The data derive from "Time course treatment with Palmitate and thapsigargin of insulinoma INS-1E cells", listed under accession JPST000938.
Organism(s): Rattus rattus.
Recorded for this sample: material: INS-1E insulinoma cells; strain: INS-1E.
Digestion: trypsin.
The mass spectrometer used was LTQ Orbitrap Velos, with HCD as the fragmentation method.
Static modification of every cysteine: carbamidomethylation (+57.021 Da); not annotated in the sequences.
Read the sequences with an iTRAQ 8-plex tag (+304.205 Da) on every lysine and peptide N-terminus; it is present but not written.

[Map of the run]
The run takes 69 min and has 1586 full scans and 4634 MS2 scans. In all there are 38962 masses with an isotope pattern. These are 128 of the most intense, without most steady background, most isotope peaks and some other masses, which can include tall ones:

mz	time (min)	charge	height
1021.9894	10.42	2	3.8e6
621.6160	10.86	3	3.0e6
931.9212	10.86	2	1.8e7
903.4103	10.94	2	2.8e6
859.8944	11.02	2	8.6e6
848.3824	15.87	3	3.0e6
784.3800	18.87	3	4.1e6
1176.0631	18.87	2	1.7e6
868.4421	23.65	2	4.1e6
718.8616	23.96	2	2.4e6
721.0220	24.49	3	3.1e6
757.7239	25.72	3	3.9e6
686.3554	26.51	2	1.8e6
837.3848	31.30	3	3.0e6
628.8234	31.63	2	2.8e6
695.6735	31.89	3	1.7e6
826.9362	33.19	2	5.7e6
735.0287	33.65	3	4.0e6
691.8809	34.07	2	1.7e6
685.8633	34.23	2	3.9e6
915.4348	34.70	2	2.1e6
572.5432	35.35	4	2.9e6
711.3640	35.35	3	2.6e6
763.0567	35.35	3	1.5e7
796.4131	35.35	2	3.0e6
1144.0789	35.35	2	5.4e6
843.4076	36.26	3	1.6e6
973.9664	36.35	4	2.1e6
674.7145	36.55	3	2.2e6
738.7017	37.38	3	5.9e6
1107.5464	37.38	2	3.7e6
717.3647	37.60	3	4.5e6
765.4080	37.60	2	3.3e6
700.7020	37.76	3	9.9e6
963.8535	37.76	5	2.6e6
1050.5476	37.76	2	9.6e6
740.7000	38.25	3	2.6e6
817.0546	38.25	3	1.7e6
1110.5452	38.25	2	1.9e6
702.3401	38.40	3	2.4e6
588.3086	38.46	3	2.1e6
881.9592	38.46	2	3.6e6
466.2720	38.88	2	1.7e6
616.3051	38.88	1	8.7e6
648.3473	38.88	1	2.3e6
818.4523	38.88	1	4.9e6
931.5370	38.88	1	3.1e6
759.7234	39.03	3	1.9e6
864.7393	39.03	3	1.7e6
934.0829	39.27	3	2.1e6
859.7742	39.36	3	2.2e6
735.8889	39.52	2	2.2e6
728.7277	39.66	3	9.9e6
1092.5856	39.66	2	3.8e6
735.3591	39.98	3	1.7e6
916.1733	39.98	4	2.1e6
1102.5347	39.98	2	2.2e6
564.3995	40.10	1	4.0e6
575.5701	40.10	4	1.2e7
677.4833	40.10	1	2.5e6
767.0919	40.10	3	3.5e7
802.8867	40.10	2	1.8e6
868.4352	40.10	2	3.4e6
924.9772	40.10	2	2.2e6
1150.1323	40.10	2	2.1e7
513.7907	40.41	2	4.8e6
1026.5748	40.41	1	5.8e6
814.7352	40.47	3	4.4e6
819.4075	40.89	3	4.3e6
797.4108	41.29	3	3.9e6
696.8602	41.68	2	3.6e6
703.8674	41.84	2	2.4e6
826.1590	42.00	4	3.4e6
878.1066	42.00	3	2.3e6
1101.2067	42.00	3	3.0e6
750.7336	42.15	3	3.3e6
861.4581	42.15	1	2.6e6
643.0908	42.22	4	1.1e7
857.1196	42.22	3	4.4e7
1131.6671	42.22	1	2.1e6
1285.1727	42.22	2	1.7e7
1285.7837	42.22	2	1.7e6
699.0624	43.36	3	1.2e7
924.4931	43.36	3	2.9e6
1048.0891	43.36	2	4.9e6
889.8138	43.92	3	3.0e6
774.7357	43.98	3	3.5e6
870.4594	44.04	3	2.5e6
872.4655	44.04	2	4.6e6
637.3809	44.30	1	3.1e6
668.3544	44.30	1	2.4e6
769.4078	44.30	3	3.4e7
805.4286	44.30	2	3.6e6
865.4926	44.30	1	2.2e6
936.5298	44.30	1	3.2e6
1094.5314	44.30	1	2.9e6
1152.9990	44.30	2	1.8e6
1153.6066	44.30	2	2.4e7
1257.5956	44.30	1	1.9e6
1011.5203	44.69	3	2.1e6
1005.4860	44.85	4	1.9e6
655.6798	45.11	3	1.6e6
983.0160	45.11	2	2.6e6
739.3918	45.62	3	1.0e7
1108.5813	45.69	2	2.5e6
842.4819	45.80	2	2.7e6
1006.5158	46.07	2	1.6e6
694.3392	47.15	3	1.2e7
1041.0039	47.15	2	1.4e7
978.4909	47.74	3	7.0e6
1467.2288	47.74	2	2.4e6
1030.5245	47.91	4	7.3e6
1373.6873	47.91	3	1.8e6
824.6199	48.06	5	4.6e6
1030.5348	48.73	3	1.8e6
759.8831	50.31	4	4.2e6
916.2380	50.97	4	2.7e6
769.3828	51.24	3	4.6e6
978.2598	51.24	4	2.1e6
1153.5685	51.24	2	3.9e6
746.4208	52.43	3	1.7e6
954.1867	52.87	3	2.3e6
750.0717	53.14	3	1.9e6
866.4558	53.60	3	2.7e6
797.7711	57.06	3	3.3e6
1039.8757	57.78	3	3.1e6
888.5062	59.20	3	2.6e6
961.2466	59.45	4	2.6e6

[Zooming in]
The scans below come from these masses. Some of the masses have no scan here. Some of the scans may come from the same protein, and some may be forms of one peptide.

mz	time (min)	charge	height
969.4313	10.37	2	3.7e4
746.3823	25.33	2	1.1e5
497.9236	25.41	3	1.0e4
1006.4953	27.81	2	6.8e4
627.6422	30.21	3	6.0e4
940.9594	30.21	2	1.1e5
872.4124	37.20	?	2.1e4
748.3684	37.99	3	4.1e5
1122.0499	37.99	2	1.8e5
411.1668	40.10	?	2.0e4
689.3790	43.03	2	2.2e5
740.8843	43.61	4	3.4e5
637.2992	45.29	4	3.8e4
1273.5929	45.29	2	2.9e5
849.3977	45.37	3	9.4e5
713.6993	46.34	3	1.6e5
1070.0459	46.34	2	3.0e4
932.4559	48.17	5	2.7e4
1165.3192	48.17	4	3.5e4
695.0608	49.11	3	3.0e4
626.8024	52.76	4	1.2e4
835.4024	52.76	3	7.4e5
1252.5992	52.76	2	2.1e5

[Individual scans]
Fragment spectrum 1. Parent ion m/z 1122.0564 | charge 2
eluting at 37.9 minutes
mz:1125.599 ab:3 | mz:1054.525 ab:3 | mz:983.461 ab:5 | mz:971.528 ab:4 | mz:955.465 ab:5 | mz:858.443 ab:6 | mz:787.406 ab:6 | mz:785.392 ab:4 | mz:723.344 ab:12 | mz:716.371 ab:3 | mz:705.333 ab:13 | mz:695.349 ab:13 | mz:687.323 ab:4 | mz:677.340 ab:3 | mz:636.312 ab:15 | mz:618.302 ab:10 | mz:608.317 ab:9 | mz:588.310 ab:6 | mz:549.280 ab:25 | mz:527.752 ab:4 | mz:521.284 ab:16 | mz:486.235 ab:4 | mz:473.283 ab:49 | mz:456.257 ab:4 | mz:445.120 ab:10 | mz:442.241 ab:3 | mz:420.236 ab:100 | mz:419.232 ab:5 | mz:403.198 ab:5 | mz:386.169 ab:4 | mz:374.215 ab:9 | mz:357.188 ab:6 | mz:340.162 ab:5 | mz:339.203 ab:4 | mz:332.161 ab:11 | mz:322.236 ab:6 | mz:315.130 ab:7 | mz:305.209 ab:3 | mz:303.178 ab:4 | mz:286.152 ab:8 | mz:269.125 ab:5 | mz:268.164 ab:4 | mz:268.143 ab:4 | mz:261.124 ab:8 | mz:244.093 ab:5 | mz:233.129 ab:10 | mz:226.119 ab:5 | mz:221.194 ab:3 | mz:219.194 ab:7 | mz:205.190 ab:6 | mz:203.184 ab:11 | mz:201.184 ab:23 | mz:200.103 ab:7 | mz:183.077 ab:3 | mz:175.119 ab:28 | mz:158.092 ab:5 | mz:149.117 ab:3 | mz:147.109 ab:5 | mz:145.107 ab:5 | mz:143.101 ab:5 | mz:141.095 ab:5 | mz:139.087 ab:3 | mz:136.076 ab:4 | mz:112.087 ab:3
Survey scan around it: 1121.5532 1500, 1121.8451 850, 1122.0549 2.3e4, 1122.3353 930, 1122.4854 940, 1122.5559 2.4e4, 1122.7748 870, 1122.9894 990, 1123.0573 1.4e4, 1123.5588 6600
Top candidate: DESSPYAAM[+15.9949]LAAQDVAQR, fairly high
Protein: Small ribosomal subunit protein uS11 (Rps14, P13471, Rattus norvegicus)
Matched peaks: 112.087 is immonium R-NH3, 136.076 is immonium Y, 158.092 is y1-NH3, 175.119 is y1, 200.103 is int AQ, 233.129 is int PY-CO, 244.093 is int QD, 261.124 is int PY, 286.152 is y2-NH3, 303.178 is y2, 305.209 is whole tag, 315.130 is int AQD, 332.161 is int PYA, 357.188 is y3-NH3, 374.215 is y3, 386.169 is int AAQD, 403.198 is int PYAA, 420.236 is b1, 456.257 is y4-NH3, 473.283 is y4, 521.284 is a2, 549.280 is b2, 588.310 is y5, 608.317 is a3, 618.302 is b3-H2O, 636.312 is b3, 695.349 is a4, 705.333 is b4-H2O, 716.371 is y6, 723.344 is b4, 787.406 is y7, 858.443 is y8, 955.465 is a6, 971.528 is y9, 983.461 is b6, 1125.599 is y11-CH4SO

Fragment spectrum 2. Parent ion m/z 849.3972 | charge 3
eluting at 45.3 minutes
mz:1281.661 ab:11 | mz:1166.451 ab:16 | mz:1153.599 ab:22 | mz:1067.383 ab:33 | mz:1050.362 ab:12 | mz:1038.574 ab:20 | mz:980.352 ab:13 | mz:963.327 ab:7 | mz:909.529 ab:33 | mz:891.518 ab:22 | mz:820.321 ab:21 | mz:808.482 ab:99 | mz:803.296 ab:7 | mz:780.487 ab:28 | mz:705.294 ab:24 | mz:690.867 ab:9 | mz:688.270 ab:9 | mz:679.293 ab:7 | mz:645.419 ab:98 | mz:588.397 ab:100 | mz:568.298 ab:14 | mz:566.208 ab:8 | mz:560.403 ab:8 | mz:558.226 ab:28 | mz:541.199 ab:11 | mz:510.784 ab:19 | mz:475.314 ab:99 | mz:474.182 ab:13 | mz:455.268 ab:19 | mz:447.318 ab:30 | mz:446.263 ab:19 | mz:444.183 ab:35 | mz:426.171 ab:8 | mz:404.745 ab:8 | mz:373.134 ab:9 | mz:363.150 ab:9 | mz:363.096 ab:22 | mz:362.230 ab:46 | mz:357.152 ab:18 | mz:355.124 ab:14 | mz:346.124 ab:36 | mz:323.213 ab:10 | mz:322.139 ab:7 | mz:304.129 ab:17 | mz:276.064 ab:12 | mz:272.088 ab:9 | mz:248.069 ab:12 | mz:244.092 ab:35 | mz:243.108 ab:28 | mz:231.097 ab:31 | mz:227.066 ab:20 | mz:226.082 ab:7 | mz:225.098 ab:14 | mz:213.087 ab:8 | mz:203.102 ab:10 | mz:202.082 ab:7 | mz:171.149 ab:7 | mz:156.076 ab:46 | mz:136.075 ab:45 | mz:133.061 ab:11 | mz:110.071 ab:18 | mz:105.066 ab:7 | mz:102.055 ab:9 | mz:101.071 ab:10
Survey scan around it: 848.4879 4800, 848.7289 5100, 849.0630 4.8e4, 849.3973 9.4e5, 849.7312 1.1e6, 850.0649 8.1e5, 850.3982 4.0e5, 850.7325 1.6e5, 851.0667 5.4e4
Top candidate: GILGYTEDQVVSCDFNSNSH, high
Protein: Glyceraldehyde-3-phosphate dehydrogenase (Gapdh, P04797, Rattus norvegicus)
Matched peaks: 101.071 is immonium Q, 102.055 is immonium E, 110.071 is immonium H, 136.075 is immonium Y, 156.076 is y1, 202.082 is int NS, 203.102 is int TE-CO, 213.087 is int TE-H2O, 225.098 is y2-H2O, 231.097 is int TE, 243.108 is y2, 244.092 is int DQ, 248.069 is int SC, 276.064 is int CD, 304.129 is int GYT-H2O, 322.139 is int GYT, 346.124 is int TED, 355.124 is int EDQ-H2O, 357.152 is y3, 362.230 is b1, 363.096 is int SCD, 373.134 is int EDQ, 426.171 is y4-H2O, 444.183 is y4, 447.318 is a2, 474.182 is int TEDQ, 475.314 is b2, 541.199 is y5-NH3, 558.226 is y5, 560.403 is a3, 588.397 is b3, 645.419 is b4, 688.270 is y6-NH3, 705.294 is y6, 780.487 is a5, 803.296 is y7-NH3, 808.482 is b5, 820.321 is y7, 891.518 is b6-H2O, 909.529 is b6, 963.327 is y8-NH3, 980.352 is y8, 1038.574 is b7, 1050.362 is y9-NH3, 1067.383 is y9, 1153.599 is b8, 1166.451 is y10, 1281.661 is b9

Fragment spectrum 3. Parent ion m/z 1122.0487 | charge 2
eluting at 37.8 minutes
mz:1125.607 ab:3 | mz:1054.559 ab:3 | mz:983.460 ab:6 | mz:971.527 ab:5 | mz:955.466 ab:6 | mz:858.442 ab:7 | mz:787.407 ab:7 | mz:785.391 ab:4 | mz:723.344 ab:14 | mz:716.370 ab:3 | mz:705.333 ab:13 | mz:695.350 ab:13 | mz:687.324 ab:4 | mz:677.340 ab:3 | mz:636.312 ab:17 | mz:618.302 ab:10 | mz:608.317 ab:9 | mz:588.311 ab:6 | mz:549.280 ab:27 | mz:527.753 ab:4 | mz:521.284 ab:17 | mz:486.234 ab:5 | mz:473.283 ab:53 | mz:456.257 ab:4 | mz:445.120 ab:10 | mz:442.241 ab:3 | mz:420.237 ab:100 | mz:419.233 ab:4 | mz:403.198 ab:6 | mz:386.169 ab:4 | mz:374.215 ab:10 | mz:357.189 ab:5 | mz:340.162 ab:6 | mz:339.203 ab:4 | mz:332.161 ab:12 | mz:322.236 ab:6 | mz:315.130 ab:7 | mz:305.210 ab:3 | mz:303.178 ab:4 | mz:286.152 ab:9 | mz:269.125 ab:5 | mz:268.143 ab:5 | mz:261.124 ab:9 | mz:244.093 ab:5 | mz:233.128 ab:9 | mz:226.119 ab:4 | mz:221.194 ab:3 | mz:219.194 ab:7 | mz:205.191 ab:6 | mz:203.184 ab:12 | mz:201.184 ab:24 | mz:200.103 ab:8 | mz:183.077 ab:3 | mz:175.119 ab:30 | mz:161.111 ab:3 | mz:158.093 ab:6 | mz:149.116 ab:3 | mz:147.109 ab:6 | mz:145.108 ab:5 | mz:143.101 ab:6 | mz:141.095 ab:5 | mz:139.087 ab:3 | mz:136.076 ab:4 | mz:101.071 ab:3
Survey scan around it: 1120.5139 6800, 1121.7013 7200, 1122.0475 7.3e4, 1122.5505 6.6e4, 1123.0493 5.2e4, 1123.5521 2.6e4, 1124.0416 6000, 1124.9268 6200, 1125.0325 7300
Same precursor as scan 1 and at about the same time. Shared peaks include scan 1's y2, y3, y4, y5, y6, y7, y8 and y9.
Top candidate: DESSPYAAM[+15.9949]LAAQDVAQR, high
Protein: Small ribosomal subunit protein uS11 (Rps14, P13471, Rattus norvegicus)
Matched peaks: 101.071 is immonium Q, 136.076 is immonium Y, 158.093 is y1-NH3, 175.119 is y1, 200.103 is int AQ, 233.128 is int PY-CO, 244.093 is int QD, 261.124 is int PY, 286.152 is y2-NH3, 303.178 is y2, 305.210 is whole tag, 315.130 is int AQD, 332.161 is int PYA, 357.189 is y3-NH3, 374.215 is y3, 386.169 is int AAQD, 403.198 is int PYAA, 420.237 is b1, 456.257 is y4-NH3, 473.283 is y4, 521.284 is a2, 549.280 is b2, 588.311 is y5, 608.317 is a3, 618.302 is b3-H2O, 636.312 is b3, 695.350 is a4, 705.333 is b4-H2O, 716.370 is y6, 723.344 is b4, 787.407 is y7, 858.442 is y8, 955.466 is a6, 971.527 is y9, 983.460 is b6, 1054.559 is y10-CH4SO, 1125.607 is y11-CH4SO

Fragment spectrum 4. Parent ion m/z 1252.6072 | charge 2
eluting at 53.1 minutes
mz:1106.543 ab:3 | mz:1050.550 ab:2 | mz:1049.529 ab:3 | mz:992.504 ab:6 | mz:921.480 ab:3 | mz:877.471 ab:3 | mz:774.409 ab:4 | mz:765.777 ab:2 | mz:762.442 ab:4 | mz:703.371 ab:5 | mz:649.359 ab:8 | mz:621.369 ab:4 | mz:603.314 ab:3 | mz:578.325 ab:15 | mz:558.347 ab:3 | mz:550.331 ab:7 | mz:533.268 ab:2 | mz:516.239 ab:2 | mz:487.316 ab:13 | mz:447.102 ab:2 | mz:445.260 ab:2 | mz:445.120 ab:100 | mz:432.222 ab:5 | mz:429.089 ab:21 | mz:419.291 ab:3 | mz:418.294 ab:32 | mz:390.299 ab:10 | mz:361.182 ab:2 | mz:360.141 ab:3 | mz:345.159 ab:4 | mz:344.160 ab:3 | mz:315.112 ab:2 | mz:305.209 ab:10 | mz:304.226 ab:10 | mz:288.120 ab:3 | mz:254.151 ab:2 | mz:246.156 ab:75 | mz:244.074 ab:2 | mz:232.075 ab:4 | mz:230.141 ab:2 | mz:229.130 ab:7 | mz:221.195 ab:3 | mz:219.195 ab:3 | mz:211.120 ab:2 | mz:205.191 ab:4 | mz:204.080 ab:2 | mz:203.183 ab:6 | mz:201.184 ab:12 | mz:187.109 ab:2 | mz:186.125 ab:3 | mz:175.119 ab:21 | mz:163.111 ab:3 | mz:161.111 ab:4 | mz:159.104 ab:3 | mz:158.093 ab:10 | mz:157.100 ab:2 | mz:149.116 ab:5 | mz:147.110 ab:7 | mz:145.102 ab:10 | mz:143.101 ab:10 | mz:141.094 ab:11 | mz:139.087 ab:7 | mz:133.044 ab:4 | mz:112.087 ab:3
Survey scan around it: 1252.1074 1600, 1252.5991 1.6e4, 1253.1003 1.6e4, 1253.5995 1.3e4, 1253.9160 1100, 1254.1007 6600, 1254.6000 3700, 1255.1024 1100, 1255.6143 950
Top candidate: ICALDDNVCM[+15.9949]AFAGLTADAR, fairly high
Protein: Proteasome subunit alpha type (Psma7, A0A8I6ASC7, Rattus norvegicus)
Matched peaks: 112.087 is immonium R-NH3, 133.044 is immonium C(cam), 158.093 is y1-NH3, 175.119 is y1, 204.080 is int CA-CO, 229.130 is y2-NH3, 232.075 is int CA, 246.156 is y2, 288.120 is int TAD, 305.209 is whole tag, 344.160 is y3-NH3, 345.159 is int CAL, 361.182 is y3, 390.299 is a1, 418.294 is b1, 419.291 is b1 isotope, 432.222 is y4, 516.239 is y5-NH3, 533.268 is y5, 550.331 is a2, 578.325 is b2, 621.369 is a3, 649.359 is b3, 703.371 is y7, 762.442 is b4, 774.409 is y8, 877.471 is b5, 921.480 is y9, 992.504 is b6, 1106.543 is b7

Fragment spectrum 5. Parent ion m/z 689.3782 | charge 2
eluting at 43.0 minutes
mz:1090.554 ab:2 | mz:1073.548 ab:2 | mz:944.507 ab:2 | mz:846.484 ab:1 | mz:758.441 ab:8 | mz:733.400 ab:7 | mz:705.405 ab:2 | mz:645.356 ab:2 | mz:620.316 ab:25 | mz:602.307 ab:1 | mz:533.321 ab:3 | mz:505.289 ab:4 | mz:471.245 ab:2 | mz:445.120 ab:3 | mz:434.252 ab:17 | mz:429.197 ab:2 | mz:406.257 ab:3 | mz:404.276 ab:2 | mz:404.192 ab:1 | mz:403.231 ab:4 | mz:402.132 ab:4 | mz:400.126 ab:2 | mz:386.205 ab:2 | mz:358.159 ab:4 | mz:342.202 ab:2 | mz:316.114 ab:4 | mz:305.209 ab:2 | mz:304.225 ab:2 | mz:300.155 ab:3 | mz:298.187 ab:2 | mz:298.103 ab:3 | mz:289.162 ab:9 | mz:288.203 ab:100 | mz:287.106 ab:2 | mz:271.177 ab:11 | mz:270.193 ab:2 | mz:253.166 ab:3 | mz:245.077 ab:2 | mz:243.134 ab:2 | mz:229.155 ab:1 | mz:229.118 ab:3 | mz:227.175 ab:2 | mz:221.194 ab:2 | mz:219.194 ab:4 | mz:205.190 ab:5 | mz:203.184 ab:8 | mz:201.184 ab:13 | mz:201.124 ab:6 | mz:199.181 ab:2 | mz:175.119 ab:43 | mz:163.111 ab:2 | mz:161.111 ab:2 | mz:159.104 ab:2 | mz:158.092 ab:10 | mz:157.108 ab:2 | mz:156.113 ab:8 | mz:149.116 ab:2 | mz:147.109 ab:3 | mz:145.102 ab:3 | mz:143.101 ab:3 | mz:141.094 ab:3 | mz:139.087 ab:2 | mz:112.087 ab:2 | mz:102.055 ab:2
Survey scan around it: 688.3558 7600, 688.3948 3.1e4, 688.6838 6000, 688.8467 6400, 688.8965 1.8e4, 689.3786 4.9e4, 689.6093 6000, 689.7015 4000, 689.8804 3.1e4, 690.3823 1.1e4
Top candidate: EADLLEDIR, high
Protein: F-BAR and double SH3 domains protein 1 (Fchsd1, A6J3E2, Rattus norvegicus)
Matched peaks: 102.055 is immonium E, 112.087 is immonium R-NH3, 157.108 is y1-H2O, 158.092 is y1-NH3, 175.119 is y1, 199.181 is int LL-CO, 201.124 is int DL-CO, 227.175 is int LL, 229.118 is int DL, 243.134 is int LE, 245.077 is int ED, 270.193 is y2-H2O, 271.177 is y2-NH3, 288.203 is y2, 300.155 is int ADL, 305.209 is whole tag, 342.202 is int DLL, 358.159 is int LED, 386.205 is y3-NH3, 403.231 is y3, 406.257 is a1, 434.252 is b1, 471.245 is int DLLE, 505.289 is b2, 602.307 is b3-H2O, 620.316 is b3, 645.356 is y5, 705.405 is a4, 733.400 is b4, 758.441 is y6, 846.484 is b5, 944.507 is y8, 1090.554 is b7

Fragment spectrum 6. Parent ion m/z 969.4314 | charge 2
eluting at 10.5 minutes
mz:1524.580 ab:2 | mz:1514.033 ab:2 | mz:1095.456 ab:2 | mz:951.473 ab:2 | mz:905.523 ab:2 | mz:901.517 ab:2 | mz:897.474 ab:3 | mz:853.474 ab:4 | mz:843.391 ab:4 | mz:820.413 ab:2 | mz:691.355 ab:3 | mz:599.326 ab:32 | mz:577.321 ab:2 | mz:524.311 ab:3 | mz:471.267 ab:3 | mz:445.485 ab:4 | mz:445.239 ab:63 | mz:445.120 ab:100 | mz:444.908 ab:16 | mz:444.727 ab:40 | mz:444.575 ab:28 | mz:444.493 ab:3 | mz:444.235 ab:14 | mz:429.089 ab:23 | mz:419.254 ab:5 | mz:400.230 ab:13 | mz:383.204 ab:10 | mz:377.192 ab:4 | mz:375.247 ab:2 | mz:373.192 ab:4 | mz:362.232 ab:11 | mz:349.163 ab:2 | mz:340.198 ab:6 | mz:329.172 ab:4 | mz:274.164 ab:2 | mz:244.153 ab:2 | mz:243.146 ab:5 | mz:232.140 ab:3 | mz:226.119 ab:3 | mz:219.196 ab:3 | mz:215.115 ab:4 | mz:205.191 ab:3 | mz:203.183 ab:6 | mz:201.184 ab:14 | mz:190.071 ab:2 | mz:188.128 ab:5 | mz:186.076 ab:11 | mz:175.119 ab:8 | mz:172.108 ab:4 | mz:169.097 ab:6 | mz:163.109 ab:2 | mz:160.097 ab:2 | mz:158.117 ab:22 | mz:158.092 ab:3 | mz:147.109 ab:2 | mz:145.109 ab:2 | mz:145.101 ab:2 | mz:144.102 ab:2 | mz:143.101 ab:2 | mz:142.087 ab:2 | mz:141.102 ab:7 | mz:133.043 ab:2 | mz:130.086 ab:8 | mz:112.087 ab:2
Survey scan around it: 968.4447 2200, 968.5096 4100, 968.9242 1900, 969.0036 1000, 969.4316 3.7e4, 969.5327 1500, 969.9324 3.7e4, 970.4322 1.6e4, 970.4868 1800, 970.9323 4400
Top candidate: GGTGGGECDEDGAAPAGR, high
Protein: RCG29101 (Fam241a, A6HVM7, Rattus norvegicus)
Matched peaks: 112.087 is immonium R-NH3, 133.043 is immonium C(cam), 158.092 is y1-NH3, 175.119 is y1, 215.115 is y2-NH3, 232.140 is y2, 362.232 is b1, 383.204 is y4-NH3, 400.230 is y4, 419.254 is b2, 471.267 is y5, 577.321 is b4, 599.326 is y7, 691.355 is b6, 820.413 is b7, 843.391 is y9, 1095.456 is b9

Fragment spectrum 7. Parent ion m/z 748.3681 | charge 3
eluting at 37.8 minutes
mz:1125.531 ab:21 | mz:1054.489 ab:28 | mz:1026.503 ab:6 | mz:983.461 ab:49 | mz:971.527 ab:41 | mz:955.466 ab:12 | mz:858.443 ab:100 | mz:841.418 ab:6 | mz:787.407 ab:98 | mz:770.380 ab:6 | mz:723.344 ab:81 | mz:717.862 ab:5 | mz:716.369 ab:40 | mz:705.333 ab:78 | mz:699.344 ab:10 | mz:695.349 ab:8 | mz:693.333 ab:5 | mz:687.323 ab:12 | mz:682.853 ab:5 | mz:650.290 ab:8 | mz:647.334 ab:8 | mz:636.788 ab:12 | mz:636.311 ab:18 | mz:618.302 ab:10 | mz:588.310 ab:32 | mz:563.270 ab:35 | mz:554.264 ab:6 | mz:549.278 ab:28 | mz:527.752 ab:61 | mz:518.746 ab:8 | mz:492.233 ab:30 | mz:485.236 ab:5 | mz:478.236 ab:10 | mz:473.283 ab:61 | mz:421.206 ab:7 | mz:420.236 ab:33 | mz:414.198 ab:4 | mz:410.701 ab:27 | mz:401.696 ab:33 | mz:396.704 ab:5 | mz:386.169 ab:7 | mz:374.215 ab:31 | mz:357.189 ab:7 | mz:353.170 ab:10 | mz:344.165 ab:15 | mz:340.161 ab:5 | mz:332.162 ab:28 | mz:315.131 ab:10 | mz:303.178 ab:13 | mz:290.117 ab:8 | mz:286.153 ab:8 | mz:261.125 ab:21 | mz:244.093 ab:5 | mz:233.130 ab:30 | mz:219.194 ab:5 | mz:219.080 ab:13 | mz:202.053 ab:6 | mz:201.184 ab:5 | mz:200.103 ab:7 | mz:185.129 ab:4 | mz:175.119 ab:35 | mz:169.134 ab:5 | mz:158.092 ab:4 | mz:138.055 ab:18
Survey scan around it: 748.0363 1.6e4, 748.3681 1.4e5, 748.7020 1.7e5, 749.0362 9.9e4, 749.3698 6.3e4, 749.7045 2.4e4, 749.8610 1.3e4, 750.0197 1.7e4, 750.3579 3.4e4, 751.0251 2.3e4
Same neutral mass as scan 3, at another charge and at about the same time. Recurring here: that scan's y2, y3, y4, y5, y6, y7, y8 and y9.
Top candidate: DESSPYAAM[+15.9949]LAAQDVAQR, high
Protein: Small ribosomal subunit protein uS11 (Rps14, P13471, Rattus norvegicus)
Matched peaks: 158.092 is y1-NH3, 175.119 is y1, 185.129 is int LA, 200.103 is int AQ, 219.080 is int AM[+15.9949], 233.130 is int PY-CO, 244.093 is int QD, 261.125 is int PY, 286.153 is y2-NH3, 290.117 is int AAM[+15.9949], 303.178 is y2, 315.131 is int AQD, 332.162 is int PYA, 357.189 is y3-NH3, 374.215 is y3, 386.169 is int AAQD, 414.198 is int AQDV, 420.236 is b1, 473.283 is y4, 549.278 is b2, 588.310 is y5, 618.302 is b3-H2O, 636.311 is b3, 695.349 is a4, 699.344 is y6-NH3, 705.333 is b4-H2O, 716.369 is y6, 723.344 is b4, 770.380 is y7-NH3, 787.407 is y7, 841.418 is y8-NH3, 858.443 is y8, 955.466 is a6, 971.527 is y9, 983.461 is b6, 1125.531 is b8

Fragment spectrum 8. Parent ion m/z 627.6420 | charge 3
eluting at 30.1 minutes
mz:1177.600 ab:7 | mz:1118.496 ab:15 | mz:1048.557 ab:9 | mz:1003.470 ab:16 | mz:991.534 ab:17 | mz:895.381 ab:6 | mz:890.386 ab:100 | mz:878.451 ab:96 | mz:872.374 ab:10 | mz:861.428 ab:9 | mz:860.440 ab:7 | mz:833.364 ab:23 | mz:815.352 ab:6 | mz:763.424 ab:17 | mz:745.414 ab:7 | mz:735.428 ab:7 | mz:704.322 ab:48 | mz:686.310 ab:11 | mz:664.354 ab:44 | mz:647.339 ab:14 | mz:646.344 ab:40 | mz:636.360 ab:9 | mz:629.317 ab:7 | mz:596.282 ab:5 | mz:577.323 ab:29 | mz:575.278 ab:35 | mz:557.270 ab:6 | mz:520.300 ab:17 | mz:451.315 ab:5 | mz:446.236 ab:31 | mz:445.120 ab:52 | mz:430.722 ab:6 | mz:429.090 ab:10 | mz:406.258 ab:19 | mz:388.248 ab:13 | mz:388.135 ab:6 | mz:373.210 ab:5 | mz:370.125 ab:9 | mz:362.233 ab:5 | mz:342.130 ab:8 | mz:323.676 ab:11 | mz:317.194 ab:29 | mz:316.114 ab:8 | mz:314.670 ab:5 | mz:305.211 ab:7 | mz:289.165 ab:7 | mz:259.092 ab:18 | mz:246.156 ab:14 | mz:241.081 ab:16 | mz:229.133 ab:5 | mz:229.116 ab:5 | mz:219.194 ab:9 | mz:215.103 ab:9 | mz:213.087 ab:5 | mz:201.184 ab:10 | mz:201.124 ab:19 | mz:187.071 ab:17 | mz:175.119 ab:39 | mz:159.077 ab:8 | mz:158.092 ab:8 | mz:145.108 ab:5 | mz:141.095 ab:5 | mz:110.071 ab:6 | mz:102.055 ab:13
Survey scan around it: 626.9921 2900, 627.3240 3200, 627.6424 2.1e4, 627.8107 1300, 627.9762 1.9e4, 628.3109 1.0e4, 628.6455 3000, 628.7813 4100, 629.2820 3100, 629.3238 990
Top candidate: TNGSVDLGEEEEAAR, high
Protein: 55 kDa erythrocyte membrane protein (Mpp1, Q6F6B2, Rattus norvegicus)
Matched peaks: 102.055 is immonium E, 158.092 is y1-NH3, 159.077 is int GE-CO, 175.119 is y1, 187.071 is int GE, 201.124 is int DL-CO, 215.103 is int VD, 229.116 is int DL, 229.133 is y2-NH3, 241.081 is int EE-H2O, 246.156 is y2, 259.092 is int EE, 305.211 is whole tag, 316.114 is int GEE, 317.194 is y3, 370.125 is int EEE-H2O, 388.135 is int EEE, 406.258 is b1, 446.236 is y4, 520.300 is b2, 557.270 is y5-H2O, 575.278 is y5, 577.323 is b3, 636.360 is a4, 646.344 is b4-H2O, 647.339 is b4-H2O isotope, 664.354 is b4, 686.310 is y6-H2O, 704.322 is y6, 735.428 is a5, 745.414 is b5-H2O, 763.424 is b5, 815.352 is y7-H2O, 833.364 is y7, 860.440 is b6-H2O, 861.428 is b6-NH3, 872.374 is y8-H2O, 878.451 is b6, 890.386 is y8, 991.534 is b7, 1003.470 is y9, 1048.557 is b8, 1118.496 is y10, 1177.600 is b9

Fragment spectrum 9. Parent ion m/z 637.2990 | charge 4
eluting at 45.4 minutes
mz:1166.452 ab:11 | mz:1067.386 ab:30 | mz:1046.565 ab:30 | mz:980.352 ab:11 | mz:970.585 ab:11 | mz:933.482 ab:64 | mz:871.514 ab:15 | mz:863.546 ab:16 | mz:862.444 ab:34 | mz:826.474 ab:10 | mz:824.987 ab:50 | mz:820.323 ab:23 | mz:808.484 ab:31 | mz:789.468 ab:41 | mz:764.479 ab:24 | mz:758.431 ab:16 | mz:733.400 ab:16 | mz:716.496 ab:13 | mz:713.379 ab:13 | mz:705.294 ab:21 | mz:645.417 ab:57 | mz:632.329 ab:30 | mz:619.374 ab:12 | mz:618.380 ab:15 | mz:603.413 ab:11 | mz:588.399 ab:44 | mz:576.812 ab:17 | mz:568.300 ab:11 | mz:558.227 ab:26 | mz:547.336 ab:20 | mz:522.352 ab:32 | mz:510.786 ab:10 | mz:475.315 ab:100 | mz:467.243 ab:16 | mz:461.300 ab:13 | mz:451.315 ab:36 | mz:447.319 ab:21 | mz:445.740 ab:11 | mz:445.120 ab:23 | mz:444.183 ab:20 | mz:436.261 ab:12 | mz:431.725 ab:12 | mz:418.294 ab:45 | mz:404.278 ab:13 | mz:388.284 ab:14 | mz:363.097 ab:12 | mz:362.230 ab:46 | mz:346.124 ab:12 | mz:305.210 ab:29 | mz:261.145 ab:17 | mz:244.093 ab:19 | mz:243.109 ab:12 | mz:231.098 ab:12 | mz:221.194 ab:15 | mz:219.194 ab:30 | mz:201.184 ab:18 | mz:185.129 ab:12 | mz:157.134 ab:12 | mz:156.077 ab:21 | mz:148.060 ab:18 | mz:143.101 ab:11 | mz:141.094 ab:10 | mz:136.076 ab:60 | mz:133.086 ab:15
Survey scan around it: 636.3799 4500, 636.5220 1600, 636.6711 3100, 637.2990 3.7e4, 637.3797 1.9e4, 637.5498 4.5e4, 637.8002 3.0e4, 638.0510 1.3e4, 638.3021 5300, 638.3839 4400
The same neutral mass as scan 2, in a different charge state and at about the same time. The peaks in common include that scan's y2, y4, y5, y6, y7, y8, y9 and y10.
Top candidate: GILGYTEDQVVSCDFNSNSH, high
Protein: Glyceraldehyde-3-phosphate dehydrogenase (Gapdh, P04797, Rattus norvegicus)
Matched peaks: 136.076 is immonium Y, 156.077 is y1, 243.109 is y2, 305.210 is whole tag, 346.124 is int TED, 362.230 is b1, 363.097 is int SCD, 444.183 is y4, 447.319 is a2, 475.315 is b2, 558.227 is y5, 588.399 is b3, 645.417 is b4, 705.294 is y6, 808.484 is b5, 820.323 is y7, 980.352 is y8, 1067.386 is y9, 1166.452 is y10

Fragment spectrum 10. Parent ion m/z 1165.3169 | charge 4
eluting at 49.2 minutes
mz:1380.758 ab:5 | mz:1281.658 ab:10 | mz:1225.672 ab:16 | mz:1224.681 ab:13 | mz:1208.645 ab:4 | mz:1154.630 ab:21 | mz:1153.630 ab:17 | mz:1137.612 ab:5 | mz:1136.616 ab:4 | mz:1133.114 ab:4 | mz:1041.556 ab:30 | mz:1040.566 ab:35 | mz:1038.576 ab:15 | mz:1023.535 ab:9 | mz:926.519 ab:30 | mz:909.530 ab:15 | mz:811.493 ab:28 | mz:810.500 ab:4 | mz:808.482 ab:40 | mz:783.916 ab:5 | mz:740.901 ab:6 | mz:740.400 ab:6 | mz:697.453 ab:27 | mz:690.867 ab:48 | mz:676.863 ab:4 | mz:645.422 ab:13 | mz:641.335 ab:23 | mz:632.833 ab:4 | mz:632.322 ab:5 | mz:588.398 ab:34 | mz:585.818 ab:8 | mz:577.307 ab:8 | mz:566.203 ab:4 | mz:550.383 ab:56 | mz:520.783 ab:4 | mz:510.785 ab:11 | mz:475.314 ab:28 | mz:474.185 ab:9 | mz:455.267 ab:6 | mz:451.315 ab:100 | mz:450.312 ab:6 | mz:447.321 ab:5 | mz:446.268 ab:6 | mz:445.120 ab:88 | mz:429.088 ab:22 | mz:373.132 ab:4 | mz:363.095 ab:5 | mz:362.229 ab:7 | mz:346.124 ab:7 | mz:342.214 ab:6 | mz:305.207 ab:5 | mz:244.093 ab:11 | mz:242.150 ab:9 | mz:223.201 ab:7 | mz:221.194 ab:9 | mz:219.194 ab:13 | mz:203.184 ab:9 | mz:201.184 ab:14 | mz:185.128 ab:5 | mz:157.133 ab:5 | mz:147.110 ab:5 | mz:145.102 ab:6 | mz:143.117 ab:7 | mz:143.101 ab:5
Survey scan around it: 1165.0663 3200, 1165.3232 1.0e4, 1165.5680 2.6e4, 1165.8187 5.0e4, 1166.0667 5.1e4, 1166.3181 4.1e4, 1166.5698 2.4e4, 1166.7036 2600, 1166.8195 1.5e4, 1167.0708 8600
Against scan 2, this peptide measures about 2112.07 Da heavier. The peaks in common include scan 2's b1, b2, b3, b4, b5, b6, b7 and b9.
Top candidate: GILGYTEDQVVSCDFNSNSHSSTFDAGAGIALNDNFVK, fairly high
Protein: Glyceraldehyde-3-phosphate dehydrogenase (Gapdh, P04797, Rattus norvegicus)
Matched peaks: 157.133 is int IA-CO, 185.128 is int IA, 242.150 is int AGI, 244.093 is int DQ, 305.207 is whole tag, 346.124 is int TED, 362.229 is b1, 363.095 is int SCD, 373.132 is int EDQ, 447.321 is a2, 451.315 is y1, 474.185 is int TEDQ, 475.314 is b2, 520.783 is y6++, 550.383 is y2, 588.398 is b3, 645.422 is b4, 697.453 is y3, 808.482 is b5, 811.493 is y4, 909.530 is b6, 926.519 is y5, 1023.535 is y6-NH3, 1038.576 is b7, 1040.566 is y6, 1041.556 is y6 isotope, 1136.616 is y7-NH3, 1137.612 is y7-NH3 isotope, 1224.681 is y8, 1225.672 is y8 isotope, 1281.658 is b9

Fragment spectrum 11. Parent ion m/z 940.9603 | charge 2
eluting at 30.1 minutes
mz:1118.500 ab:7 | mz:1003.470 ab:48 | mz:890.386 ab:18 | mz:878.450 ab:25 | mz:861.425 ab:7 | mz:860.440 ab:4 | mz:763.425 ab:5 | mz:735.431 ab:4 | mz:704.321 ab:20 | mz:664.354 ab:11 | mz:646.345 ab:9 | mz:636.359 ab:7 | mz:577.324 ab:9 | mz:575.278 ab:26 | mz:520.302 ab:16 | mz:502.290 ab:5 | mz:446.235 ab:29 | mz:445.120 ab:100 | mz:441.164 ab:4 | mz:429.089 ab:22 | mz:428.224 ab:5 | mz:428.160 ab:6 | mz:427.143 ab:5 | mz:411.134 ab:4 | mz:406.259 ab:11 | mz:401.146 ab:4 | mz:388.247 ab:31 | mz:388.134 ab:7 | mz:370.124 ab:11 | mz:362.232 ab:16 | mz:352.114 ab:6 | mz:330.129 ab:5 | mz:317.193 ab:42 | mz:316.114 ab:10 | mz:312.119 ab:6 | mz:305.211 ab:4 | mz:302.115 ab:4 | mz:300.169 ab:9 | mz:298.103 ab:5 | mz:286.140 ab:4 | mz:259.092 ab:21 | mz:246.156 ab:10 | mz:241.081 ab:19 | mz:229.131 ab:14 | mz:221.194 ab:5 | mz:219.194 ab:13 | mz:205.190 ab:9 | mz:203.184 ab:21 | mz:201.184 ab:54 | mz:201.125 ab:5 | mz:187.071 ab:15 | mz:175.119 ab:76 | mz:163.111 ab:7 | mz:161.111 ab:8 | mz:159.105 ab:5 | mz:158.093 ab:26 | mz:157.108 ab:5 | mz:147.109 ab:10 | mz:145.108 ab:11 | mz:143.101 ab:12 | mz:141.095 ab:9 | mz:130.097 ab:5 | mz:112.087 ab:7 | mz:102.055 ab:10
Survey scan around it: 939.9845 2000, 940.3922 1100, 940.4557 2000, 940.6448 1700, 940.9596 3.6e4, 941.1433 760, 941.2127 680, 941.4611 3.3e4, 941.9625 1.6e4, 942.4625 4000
Same neutral mass as scan 8, at another charge and at about the same time. Recurring here: that scan's y2, y3, y4, y5, y6, y8, y9 and y10.
Top candidate: TNGSVDLGEEEEAAR, high
Protein: 55 kDa erythrocyte membrane protein (Mpp1, Q6F6B2, Rattus norvegicus)
Matched peaks: 102.055 is immonium E, 112.087 is immonium R-NH3, 157.108 is y1-H2O, 158.093 is y1-NH3, 175.119 is y1, 187.071 is int GE, 229.131 is y2-NH3, 241.081 is int EE-H2O, 246.156 is y2, 259.092 is int EE, 286.140 is int DLG, 298.103 is int GEE-H2O, 300.169 is y3-NH3, 305.211 is whole tag, 312.119 is int EEA-H2O, 316.114 is int GEE, 317.193 is y3, 330.129 is int EEA, 370.124 is int EEE-H2O, 388.134 is int EEE, 406.259 is b1, 428.224 is y4-H2O, 446.235 is y4, 502.290 is b2-H2O, 520.302 is b2, 575.278 is y5, 577.324 is b3, 636.359 is a4, 646.345 is b4-H2O, 664.354 is b4, 704.321 is y6, 735.431 is a5, 763.425 is b5, 860.440 is b6-H2O, 861.425 is b6-NH3, 878.450 is b6, 890.386 is y8, 1003.470 is y9, 1118.500 is y10

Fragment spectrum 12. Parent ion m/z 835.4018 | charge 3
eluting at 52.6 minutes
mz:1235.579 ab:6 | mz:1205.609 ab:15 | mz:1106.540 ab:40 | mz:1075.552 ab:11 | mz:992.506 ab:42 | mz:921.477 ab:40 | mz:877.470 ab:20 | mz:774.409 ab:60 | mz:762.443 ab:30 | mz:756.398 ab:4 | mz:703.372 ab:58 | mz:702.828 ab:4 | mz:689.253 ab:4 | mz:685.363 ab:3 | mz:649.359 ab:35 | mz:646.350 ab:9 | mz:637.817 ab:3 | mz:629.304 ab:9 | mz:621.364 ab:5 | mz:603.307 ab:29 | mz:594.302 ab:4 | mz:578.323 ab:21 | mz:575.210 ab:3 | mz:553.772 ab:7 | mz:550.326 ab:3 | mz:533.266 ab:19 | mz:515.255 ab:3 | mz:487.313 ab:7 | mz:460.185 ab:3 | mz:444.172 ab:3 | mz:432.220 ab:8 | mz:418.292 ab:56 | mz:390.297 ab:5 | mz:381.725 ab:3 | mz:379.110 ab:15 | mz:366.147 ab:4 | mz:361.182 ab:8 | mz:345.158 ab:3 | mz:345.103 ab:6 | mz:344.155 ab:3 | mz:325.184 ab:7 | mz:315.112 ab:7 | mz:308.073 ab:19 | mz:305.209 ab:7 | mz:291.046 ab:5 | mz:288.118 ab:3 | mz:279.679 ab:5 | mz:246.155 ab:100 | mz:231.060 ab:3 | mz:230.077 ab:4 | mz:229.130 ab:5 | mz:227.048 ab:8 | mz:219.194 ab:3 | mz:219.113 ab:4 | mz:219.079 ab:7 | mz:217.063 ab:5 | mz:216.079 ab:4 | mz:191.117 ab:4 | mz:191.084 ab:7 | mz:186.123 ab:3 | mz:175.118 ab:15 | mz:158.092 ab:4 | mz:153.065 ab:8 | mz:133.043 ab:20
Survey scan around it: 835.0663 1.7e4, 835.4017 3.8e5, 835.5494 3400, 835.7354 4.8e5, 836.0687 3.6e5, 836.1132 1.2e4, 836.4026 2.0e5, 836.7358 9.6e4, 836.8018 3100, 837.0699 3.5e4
Same neutral mass as scan 4, in a different charge state and at about the same time. The peaks in common include scan 4's y1, y2, y3, y4, y5, y7, y8 and y9.
Top candidate: ICALDDNVCM[+15.9949]AFAGLTADAR, high
Protein: Proteasome subunit alpha type (Psma7, A0A8I6ASC7, Rattus norvegicus)
Matched peaks: 133.043 is immonium C(cam), 158.092 is y1-NH3, 175.118 is y1, 191.084 is int M[+15.9949]A-CO, 191.117 is int AF-CO, 219.079 is int M[+15.9949]A, 219.113 is int AF, 229.130 is y2-NH3, 230.077 is int DN, 231.060 is int DD, 246.155 is y2, 288.118 is int TAD, 305.209 is whole tag, 308.073 is int CM[+15.9949], 344.155 is y3-NH3, 345.103 is int DDN, 345.158 is int CAL, 361.182 is y3, 366.147 is int M[+15.9949]AF, 379.110 is int CM[+15.9949]A, 390.297 is a1, 418.292 is b1, 432.220 is y4, 444.172 is int DDNV, 460.185 is int CALD, 515.255 is y5-H2O, 533.266 is y5, 550.326 is a2, 578.323 is b2, 621.364 is a3, 646.350 is y6, 649.359 is b3, 685.363 is y7-H2O, 703.372 is y7, 756.398 is y8-H2O, 762.443 is b4, 774.409 is y8, 877.470 is b5, 921.477 is y9, 992.506 is b6, 1075.552 is y11-CH4SO, 1106.540 is b7, 1205.609 is b8, 1235.579 is y12-CH4SO

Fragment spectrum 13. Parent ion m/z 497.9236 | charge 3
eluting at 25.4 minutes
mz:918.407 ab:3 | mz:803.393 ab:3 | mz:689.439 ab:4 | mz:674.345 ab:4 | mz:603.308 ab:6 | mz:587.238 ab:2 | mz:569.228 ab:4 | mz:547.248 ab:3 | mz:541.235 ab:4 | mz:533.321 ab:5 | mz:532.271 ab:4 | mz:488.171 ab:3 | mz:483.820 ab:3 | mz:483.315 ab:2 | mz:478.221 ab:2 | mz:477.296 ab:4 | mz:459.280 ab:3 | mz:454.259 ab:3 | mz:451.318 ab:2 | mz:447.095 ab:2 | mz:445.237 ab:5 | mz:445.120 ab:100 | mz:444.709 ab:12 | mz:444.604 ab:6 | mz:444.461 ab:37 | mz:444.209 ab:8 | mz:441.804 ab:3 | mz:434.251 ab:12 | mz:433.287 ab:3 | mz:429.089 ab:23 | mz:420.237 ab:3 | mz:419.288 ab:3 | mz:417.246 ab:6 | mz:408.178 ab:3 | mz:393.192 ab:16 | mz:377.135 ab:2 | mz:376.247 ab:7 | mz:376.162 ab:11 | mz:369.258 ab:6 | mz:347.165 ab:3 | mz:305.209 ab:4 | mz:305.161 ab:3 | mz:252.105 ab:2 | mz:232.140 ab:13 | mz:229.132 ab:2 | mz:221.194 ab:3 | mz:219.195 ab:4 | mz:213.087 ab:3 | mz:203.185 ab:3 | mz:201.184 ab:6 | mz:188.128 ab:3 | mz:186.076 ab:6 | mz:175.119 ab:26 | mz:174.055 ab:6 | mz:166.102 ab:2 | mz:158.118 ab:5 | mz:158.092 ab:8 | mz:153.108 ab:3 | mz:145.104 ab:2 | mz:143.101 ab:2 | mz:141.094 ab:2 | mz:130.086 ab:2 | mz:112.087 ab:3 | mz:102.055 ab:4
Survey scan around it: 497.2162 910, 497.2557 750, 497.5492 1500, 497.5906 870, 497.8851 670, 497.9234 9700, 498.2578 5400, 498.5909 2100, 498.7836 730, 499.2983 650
Top candidate: ATPDEAADLER, high
Protein: Palmitoyltransferase (Zdhhc14, Q2TGJ5, Rattus norvegicus)
Matched peaks: 102.055 is immonium E, 112.087 is immonium R-NH3, 158.092 is y1-NH3, 175.119 is y1, 305.209 is whole tag, 376.247 is b1, 393.192 is y7-H2O++, 417.246 is y3, 459.280 is b2-H2O, 477.296 is b2, 532.271 is y4, 603.308 is y5, 674.345 is y6, 803.393 is y7, 918.407 is y8

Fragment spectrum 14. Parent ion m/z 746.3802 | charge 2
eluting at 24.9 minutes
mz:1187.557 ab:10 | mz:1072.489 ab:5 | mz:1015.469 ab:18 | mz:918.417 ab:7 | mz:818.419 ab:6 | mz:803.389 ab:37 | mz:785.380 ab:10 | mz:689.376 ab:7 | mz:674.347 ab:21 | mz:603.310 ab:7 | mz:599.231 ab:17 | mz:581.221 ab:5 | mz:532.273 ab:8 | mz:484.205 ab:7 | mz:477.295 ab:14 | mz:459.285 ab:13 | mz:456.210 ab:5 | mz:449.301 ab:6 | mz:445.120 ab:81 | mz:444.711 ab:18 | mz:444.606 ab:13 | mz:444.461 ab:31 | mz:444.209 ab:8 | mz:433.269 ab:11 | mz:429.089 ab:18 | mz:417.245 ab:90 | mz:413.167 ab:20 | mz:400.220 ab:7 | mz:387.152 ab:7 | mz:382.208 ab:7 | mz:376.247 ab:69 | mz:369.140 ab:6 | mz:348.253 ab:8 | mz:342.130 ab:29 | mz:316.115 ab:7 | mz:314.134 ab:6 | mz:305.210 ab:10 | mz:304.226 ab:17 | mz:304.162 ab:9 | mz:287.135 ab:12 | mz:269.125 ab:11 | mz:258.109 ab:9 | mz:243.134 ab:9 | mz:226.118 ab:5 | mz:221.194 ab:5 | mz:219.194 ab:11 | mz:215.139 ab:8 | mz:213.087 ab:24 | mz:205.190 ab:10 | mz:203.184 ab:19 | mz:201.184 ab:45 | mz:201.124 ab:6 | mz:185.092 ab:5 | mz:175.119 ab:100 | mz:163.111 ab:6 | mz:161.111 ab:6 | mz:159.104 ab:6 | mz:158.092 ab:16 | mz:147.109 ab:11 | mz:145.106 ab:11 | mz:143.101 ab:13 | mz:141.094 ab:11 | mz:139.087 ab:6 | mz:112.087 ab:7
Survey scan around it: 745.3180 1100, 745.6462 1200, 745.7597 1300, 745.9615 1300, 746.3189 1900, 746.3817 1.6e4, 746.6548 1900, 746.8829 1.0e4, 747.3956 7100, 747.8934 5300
The same neutral mass as scan 13, in a different charge state and at about the same time. Shared peaks include that scan's b2, y1, y3, y4, y5, y6, y7 and y8.
Top candidate: ATPDEAADLER, high
Protein: Palmitoyltransferase (Zdhhc14, Q2TGJ5, Rattus norvegicus)
Matched peaks: 112.087 is immonium R-NH3, 158.092 is y1-NH3, 175.119 is y1, 185.092 is int PD-CO, 213.087 is int PD, 215.139 is int LE-CO, 243.134 is int LE, 258.109 is int AAD, 287.135 is y2-NH3, 304.162 is y2, 305.210 is whole tag, 314.134 is int TPD, 316.115 is int DEA, 342.130 is int PDE, 348.253 is a1, 376.247 is b1, 387.152 is int DEAA, 400.220 is y3-NH3, 413.167 is int PDEA, 417.245 is y3, 449.301 is a2, 459.285 is b2-H2O, 477.295 is b2, 484.205 is int PDEAA, 532.273 is y4, 599.231 is int PDEAAD, 603.310 is y5, 674.347 is y6, 689.376 is b4, 785.380 is y7-H2O, 803.389 is y7, 818.419 is b5, 918.417 is y8, 1015.469 is y9

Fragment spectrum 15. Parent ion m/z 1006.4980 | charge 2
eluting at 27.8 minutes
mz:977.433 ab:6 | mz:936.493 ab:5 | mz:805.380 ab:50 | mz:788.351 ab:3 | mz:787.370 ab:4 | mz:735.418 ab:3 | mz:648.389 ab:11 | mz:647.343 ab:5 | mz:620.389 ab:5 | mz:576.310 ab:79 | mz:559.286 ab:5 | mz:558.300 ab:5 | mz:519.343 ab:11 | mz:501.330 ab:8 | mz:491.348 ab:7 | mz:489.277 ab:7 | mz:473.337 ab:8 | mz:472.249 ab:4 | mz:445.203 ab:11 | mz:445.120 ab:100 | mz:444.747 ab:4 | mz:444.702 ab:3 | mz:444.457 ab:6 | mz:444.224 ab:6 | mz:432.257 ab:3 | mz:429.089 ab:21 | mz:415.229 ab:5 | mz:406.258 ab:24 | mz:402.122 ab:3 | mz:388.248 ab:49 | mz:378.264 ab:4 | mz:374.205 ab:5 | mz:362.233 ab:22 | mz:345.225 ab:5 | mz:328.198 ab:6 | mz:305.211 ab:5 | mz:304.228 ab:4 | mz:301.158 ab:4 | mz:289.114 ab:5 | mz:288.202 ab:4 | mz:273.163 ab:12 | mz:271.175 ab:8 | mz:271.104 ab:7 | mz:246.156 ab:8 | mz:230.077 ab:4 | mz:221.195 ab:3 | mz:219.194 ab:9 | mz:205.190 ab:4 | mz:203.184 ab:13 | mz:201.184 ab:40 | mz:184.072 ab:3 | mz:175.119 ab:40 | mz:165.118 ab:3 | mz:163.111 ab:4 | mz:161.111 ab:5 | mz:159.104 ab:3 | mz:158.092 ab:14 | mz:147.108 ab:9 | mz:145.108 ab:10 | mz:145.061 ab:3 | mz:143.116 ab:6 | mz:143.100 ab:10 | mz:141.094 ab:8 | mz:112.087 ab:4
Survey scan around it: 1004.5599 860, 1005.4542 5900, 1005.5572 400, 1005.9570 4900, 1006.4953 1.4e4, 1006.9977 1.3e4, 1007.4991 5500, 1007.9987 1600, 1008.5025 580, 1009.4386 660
Top candidate: TLESGSGVGDGGDSGSGLR, high
Protein: 55 kDa erythrocyte membrane protein (Mpp1, Q6F6B2, Rattus norvegicus)
Matched peaks: 112.087 is immonium R-NH3, 145.061 is int SG, 158.092 is y1-NH3, 175.119 is y1, 230.077 is int GDG, 271.175 is y2-NH3, 288.202 is y2, 289.114 is int SGSG, 305.211 is whole tag, 328.198 is y3-NH3, 345.225 is y3, 378.264 is a1, 406.258 is b1, 415.229 is y4-NH3, 432.257 is y4, 472.249 is y5-NH3, 489.277 is y5, 491.348 is a2, 501.330 is b2-H2O, 519.343 is b2, 558.300 is y6-H2O, 559.286 is y6-NH3, 576.310 is y6, 620.389 is a3, 648.389 is b3, 735.418 is b4, 787.370 is y9-H2O, 788.351 is y9-NH3, 805.380 is y9, 936.493 is b7, 977.433 is y11

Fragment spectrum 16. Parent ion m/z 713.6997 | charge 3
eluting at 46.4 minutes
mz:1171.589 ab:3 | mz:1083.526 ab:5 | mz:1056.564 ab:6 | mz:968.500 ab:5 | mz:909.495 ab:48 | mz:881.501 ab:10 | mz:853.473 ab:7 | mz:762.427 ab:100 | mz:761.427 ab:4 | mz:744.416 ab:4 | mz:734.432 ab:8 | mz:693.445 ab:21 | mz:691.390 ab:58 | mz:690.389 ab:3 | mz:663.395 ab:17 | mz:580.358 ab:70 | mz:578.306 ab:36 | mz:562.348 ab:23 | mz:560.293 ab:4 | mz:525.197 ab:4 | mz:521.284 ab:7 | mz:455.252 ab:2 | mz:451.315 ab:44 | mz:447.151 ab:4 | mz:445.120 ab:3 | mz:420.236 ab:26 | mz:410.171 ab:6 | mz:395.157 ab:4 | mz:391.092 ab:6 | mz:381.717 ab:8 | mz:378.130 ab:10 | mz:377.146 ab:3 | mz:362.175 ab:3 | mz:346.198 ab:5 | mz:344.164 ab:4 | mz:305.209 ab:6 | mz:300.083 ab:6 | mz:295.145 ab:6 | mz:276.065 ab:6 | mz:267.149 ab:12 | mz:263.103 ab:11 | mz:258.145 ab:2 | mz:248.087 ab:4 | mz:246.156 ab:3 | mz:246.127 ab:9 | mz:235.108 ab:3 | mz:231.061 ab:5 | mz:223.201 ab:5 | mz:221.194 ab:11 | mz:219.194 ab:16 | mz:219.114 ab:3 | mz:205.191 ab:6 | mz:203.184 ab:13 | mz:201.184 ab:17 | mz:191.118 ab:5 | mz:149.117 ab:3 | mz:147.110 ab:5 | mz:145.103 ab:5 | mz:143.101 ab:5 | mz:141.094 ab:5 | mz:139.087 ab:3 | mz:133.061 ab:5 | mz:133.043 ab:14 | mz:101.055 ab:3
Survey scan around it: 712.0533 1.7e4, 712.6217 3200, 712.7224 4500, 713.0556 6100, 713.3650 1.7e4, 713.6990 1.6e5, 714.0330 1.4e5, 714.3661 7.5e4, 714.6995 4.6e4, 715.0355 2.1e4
Top candidate: DTGLAFFDDCIEK, high
Protein: DENN domain containing 4C (Dennd4c, A0ABK0L1E9, Rattus norvegicus)
Matched peaks: 133.043 is immonium C(cam), 191.118 is int AF-CO, 219.114 is int AF, 231.061 is int DD, 235.108 is int FD-CO, 263.103 is int FD, 267.149 is int FF-CO, 276.065 is int DC, 295.145 is int FF, 305.209 is whole tag, 378.130 is int FDD, 391.092 is int DDC, 410.171 is int FFD, 420.236 is b1, 451.315 is y1, 521.284 is b2, 525.197 is int FFDD, 560.293 is b3-H2O, 562.348 is y2-H2O, 578.306 is b3, 580.358 is y2, 663.395 is a4, 691.390 is b4, 693.445 is y3, 734.432 is a5, 744.416 is b5-H2O, 762.427 is b5, 853.473 is y4, 881.501 is a6, 909.495 is b6, 968.500 is y5, 1056.564 is b7, 1083.526 is y6, 1171.589 is b8

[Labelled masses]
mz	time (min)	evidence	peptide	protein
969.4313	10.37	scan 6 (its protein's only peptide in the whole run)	GGTGGGECDEDGAAPAGR	Fam241a (rests on one peptide)
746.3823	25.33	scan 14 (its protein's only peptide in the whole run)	ATPDEAADLER	Zdhhc14 (rests on one peptide)
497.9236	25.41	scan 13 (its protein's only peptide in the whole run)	ATPDEAADLER	Zdhhc14 (rests on one peptide)
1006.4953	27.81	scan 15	TLESGSGVGDGGDSGSGLR	Mpp1
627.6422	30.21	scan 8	TNGSVDLGEEEEAAR	Mpp1
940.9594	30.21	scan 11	TNGSVDLGEEEEAAR	Mpp1
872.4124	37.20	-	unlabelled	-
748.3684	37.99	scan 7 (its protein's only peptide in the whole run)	DESSPYAAM[+15.9949]LAAQDVAQR	Rps14 (rests on one peptide)
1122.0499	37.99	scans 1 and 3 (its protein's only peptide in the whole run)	DESSPYAAM[+15.9949]LAAQDVAQR	Rps14 (rests on one peptide)
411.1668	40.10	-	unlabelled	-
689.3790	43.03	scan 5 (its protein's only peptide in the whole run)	EADLLEDIR	Fchsd1 (rests on one peptide)
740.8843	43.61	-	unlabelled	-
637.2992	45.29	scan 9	GILGYTEDQVVSCDFNSNSH	Gapdh
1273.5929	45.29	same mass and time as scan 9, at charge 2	GILGYTEDQVVSCDFNSNSH	Gapdh
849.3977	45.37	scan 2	GILGYTEDQVVSCDFNSNSH	Gapdh
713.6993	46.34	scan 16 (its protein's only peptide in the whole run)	DTGLAFFDDCIEK	Dennd4c (rests on one peptide)
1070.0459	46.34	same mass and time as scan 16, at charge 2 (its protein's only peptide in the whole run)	DTGLAFFDDCIEK	Dennd4c (rests on one peptide)
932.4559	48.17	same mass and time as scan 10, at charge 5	GILGYTEDQVVSCDFNSNSHSSTFDAGAGIALNDNFVK	Gapdh
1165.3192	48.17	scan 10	GILGYTEDQVVSCDFNSNSHSSTFDAGAGIALNDNFVK	Gapdh
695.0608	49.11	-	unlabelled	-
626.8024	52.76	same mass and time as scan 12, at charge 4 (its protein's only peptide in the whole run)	ICALDDNVCM[+15.9949]AFAGLTADAR	Psma7 (rests on one peptide)
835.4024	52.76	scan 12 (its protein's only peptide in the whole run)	ICALDDNVCM[+15.9949]AFAGLTADAR	Psma7 (rests on one peptide)
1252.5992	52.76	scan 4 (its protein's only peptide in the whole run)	ICALDDNVCM[+15.9949]AFAGLTADAR	Psma7 (rests on one peptide)

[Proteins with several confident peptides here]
- Scans 2, 9 and 10: 2 peptides of Glyceraldehyde-3-phosphate dehydrogenase (Gapdh, P04797, Rattus norvegicus). These scans cover residues 270-307 of its 333 residues.
- Scans 8, 11 and 15: 2 peptides of 55 kDa erythrocyte membrane protein (Mpp1, Q6F6B2, Rattus norvegicus). These scans cover residues 2-20 and 54-68 of its 467 residues.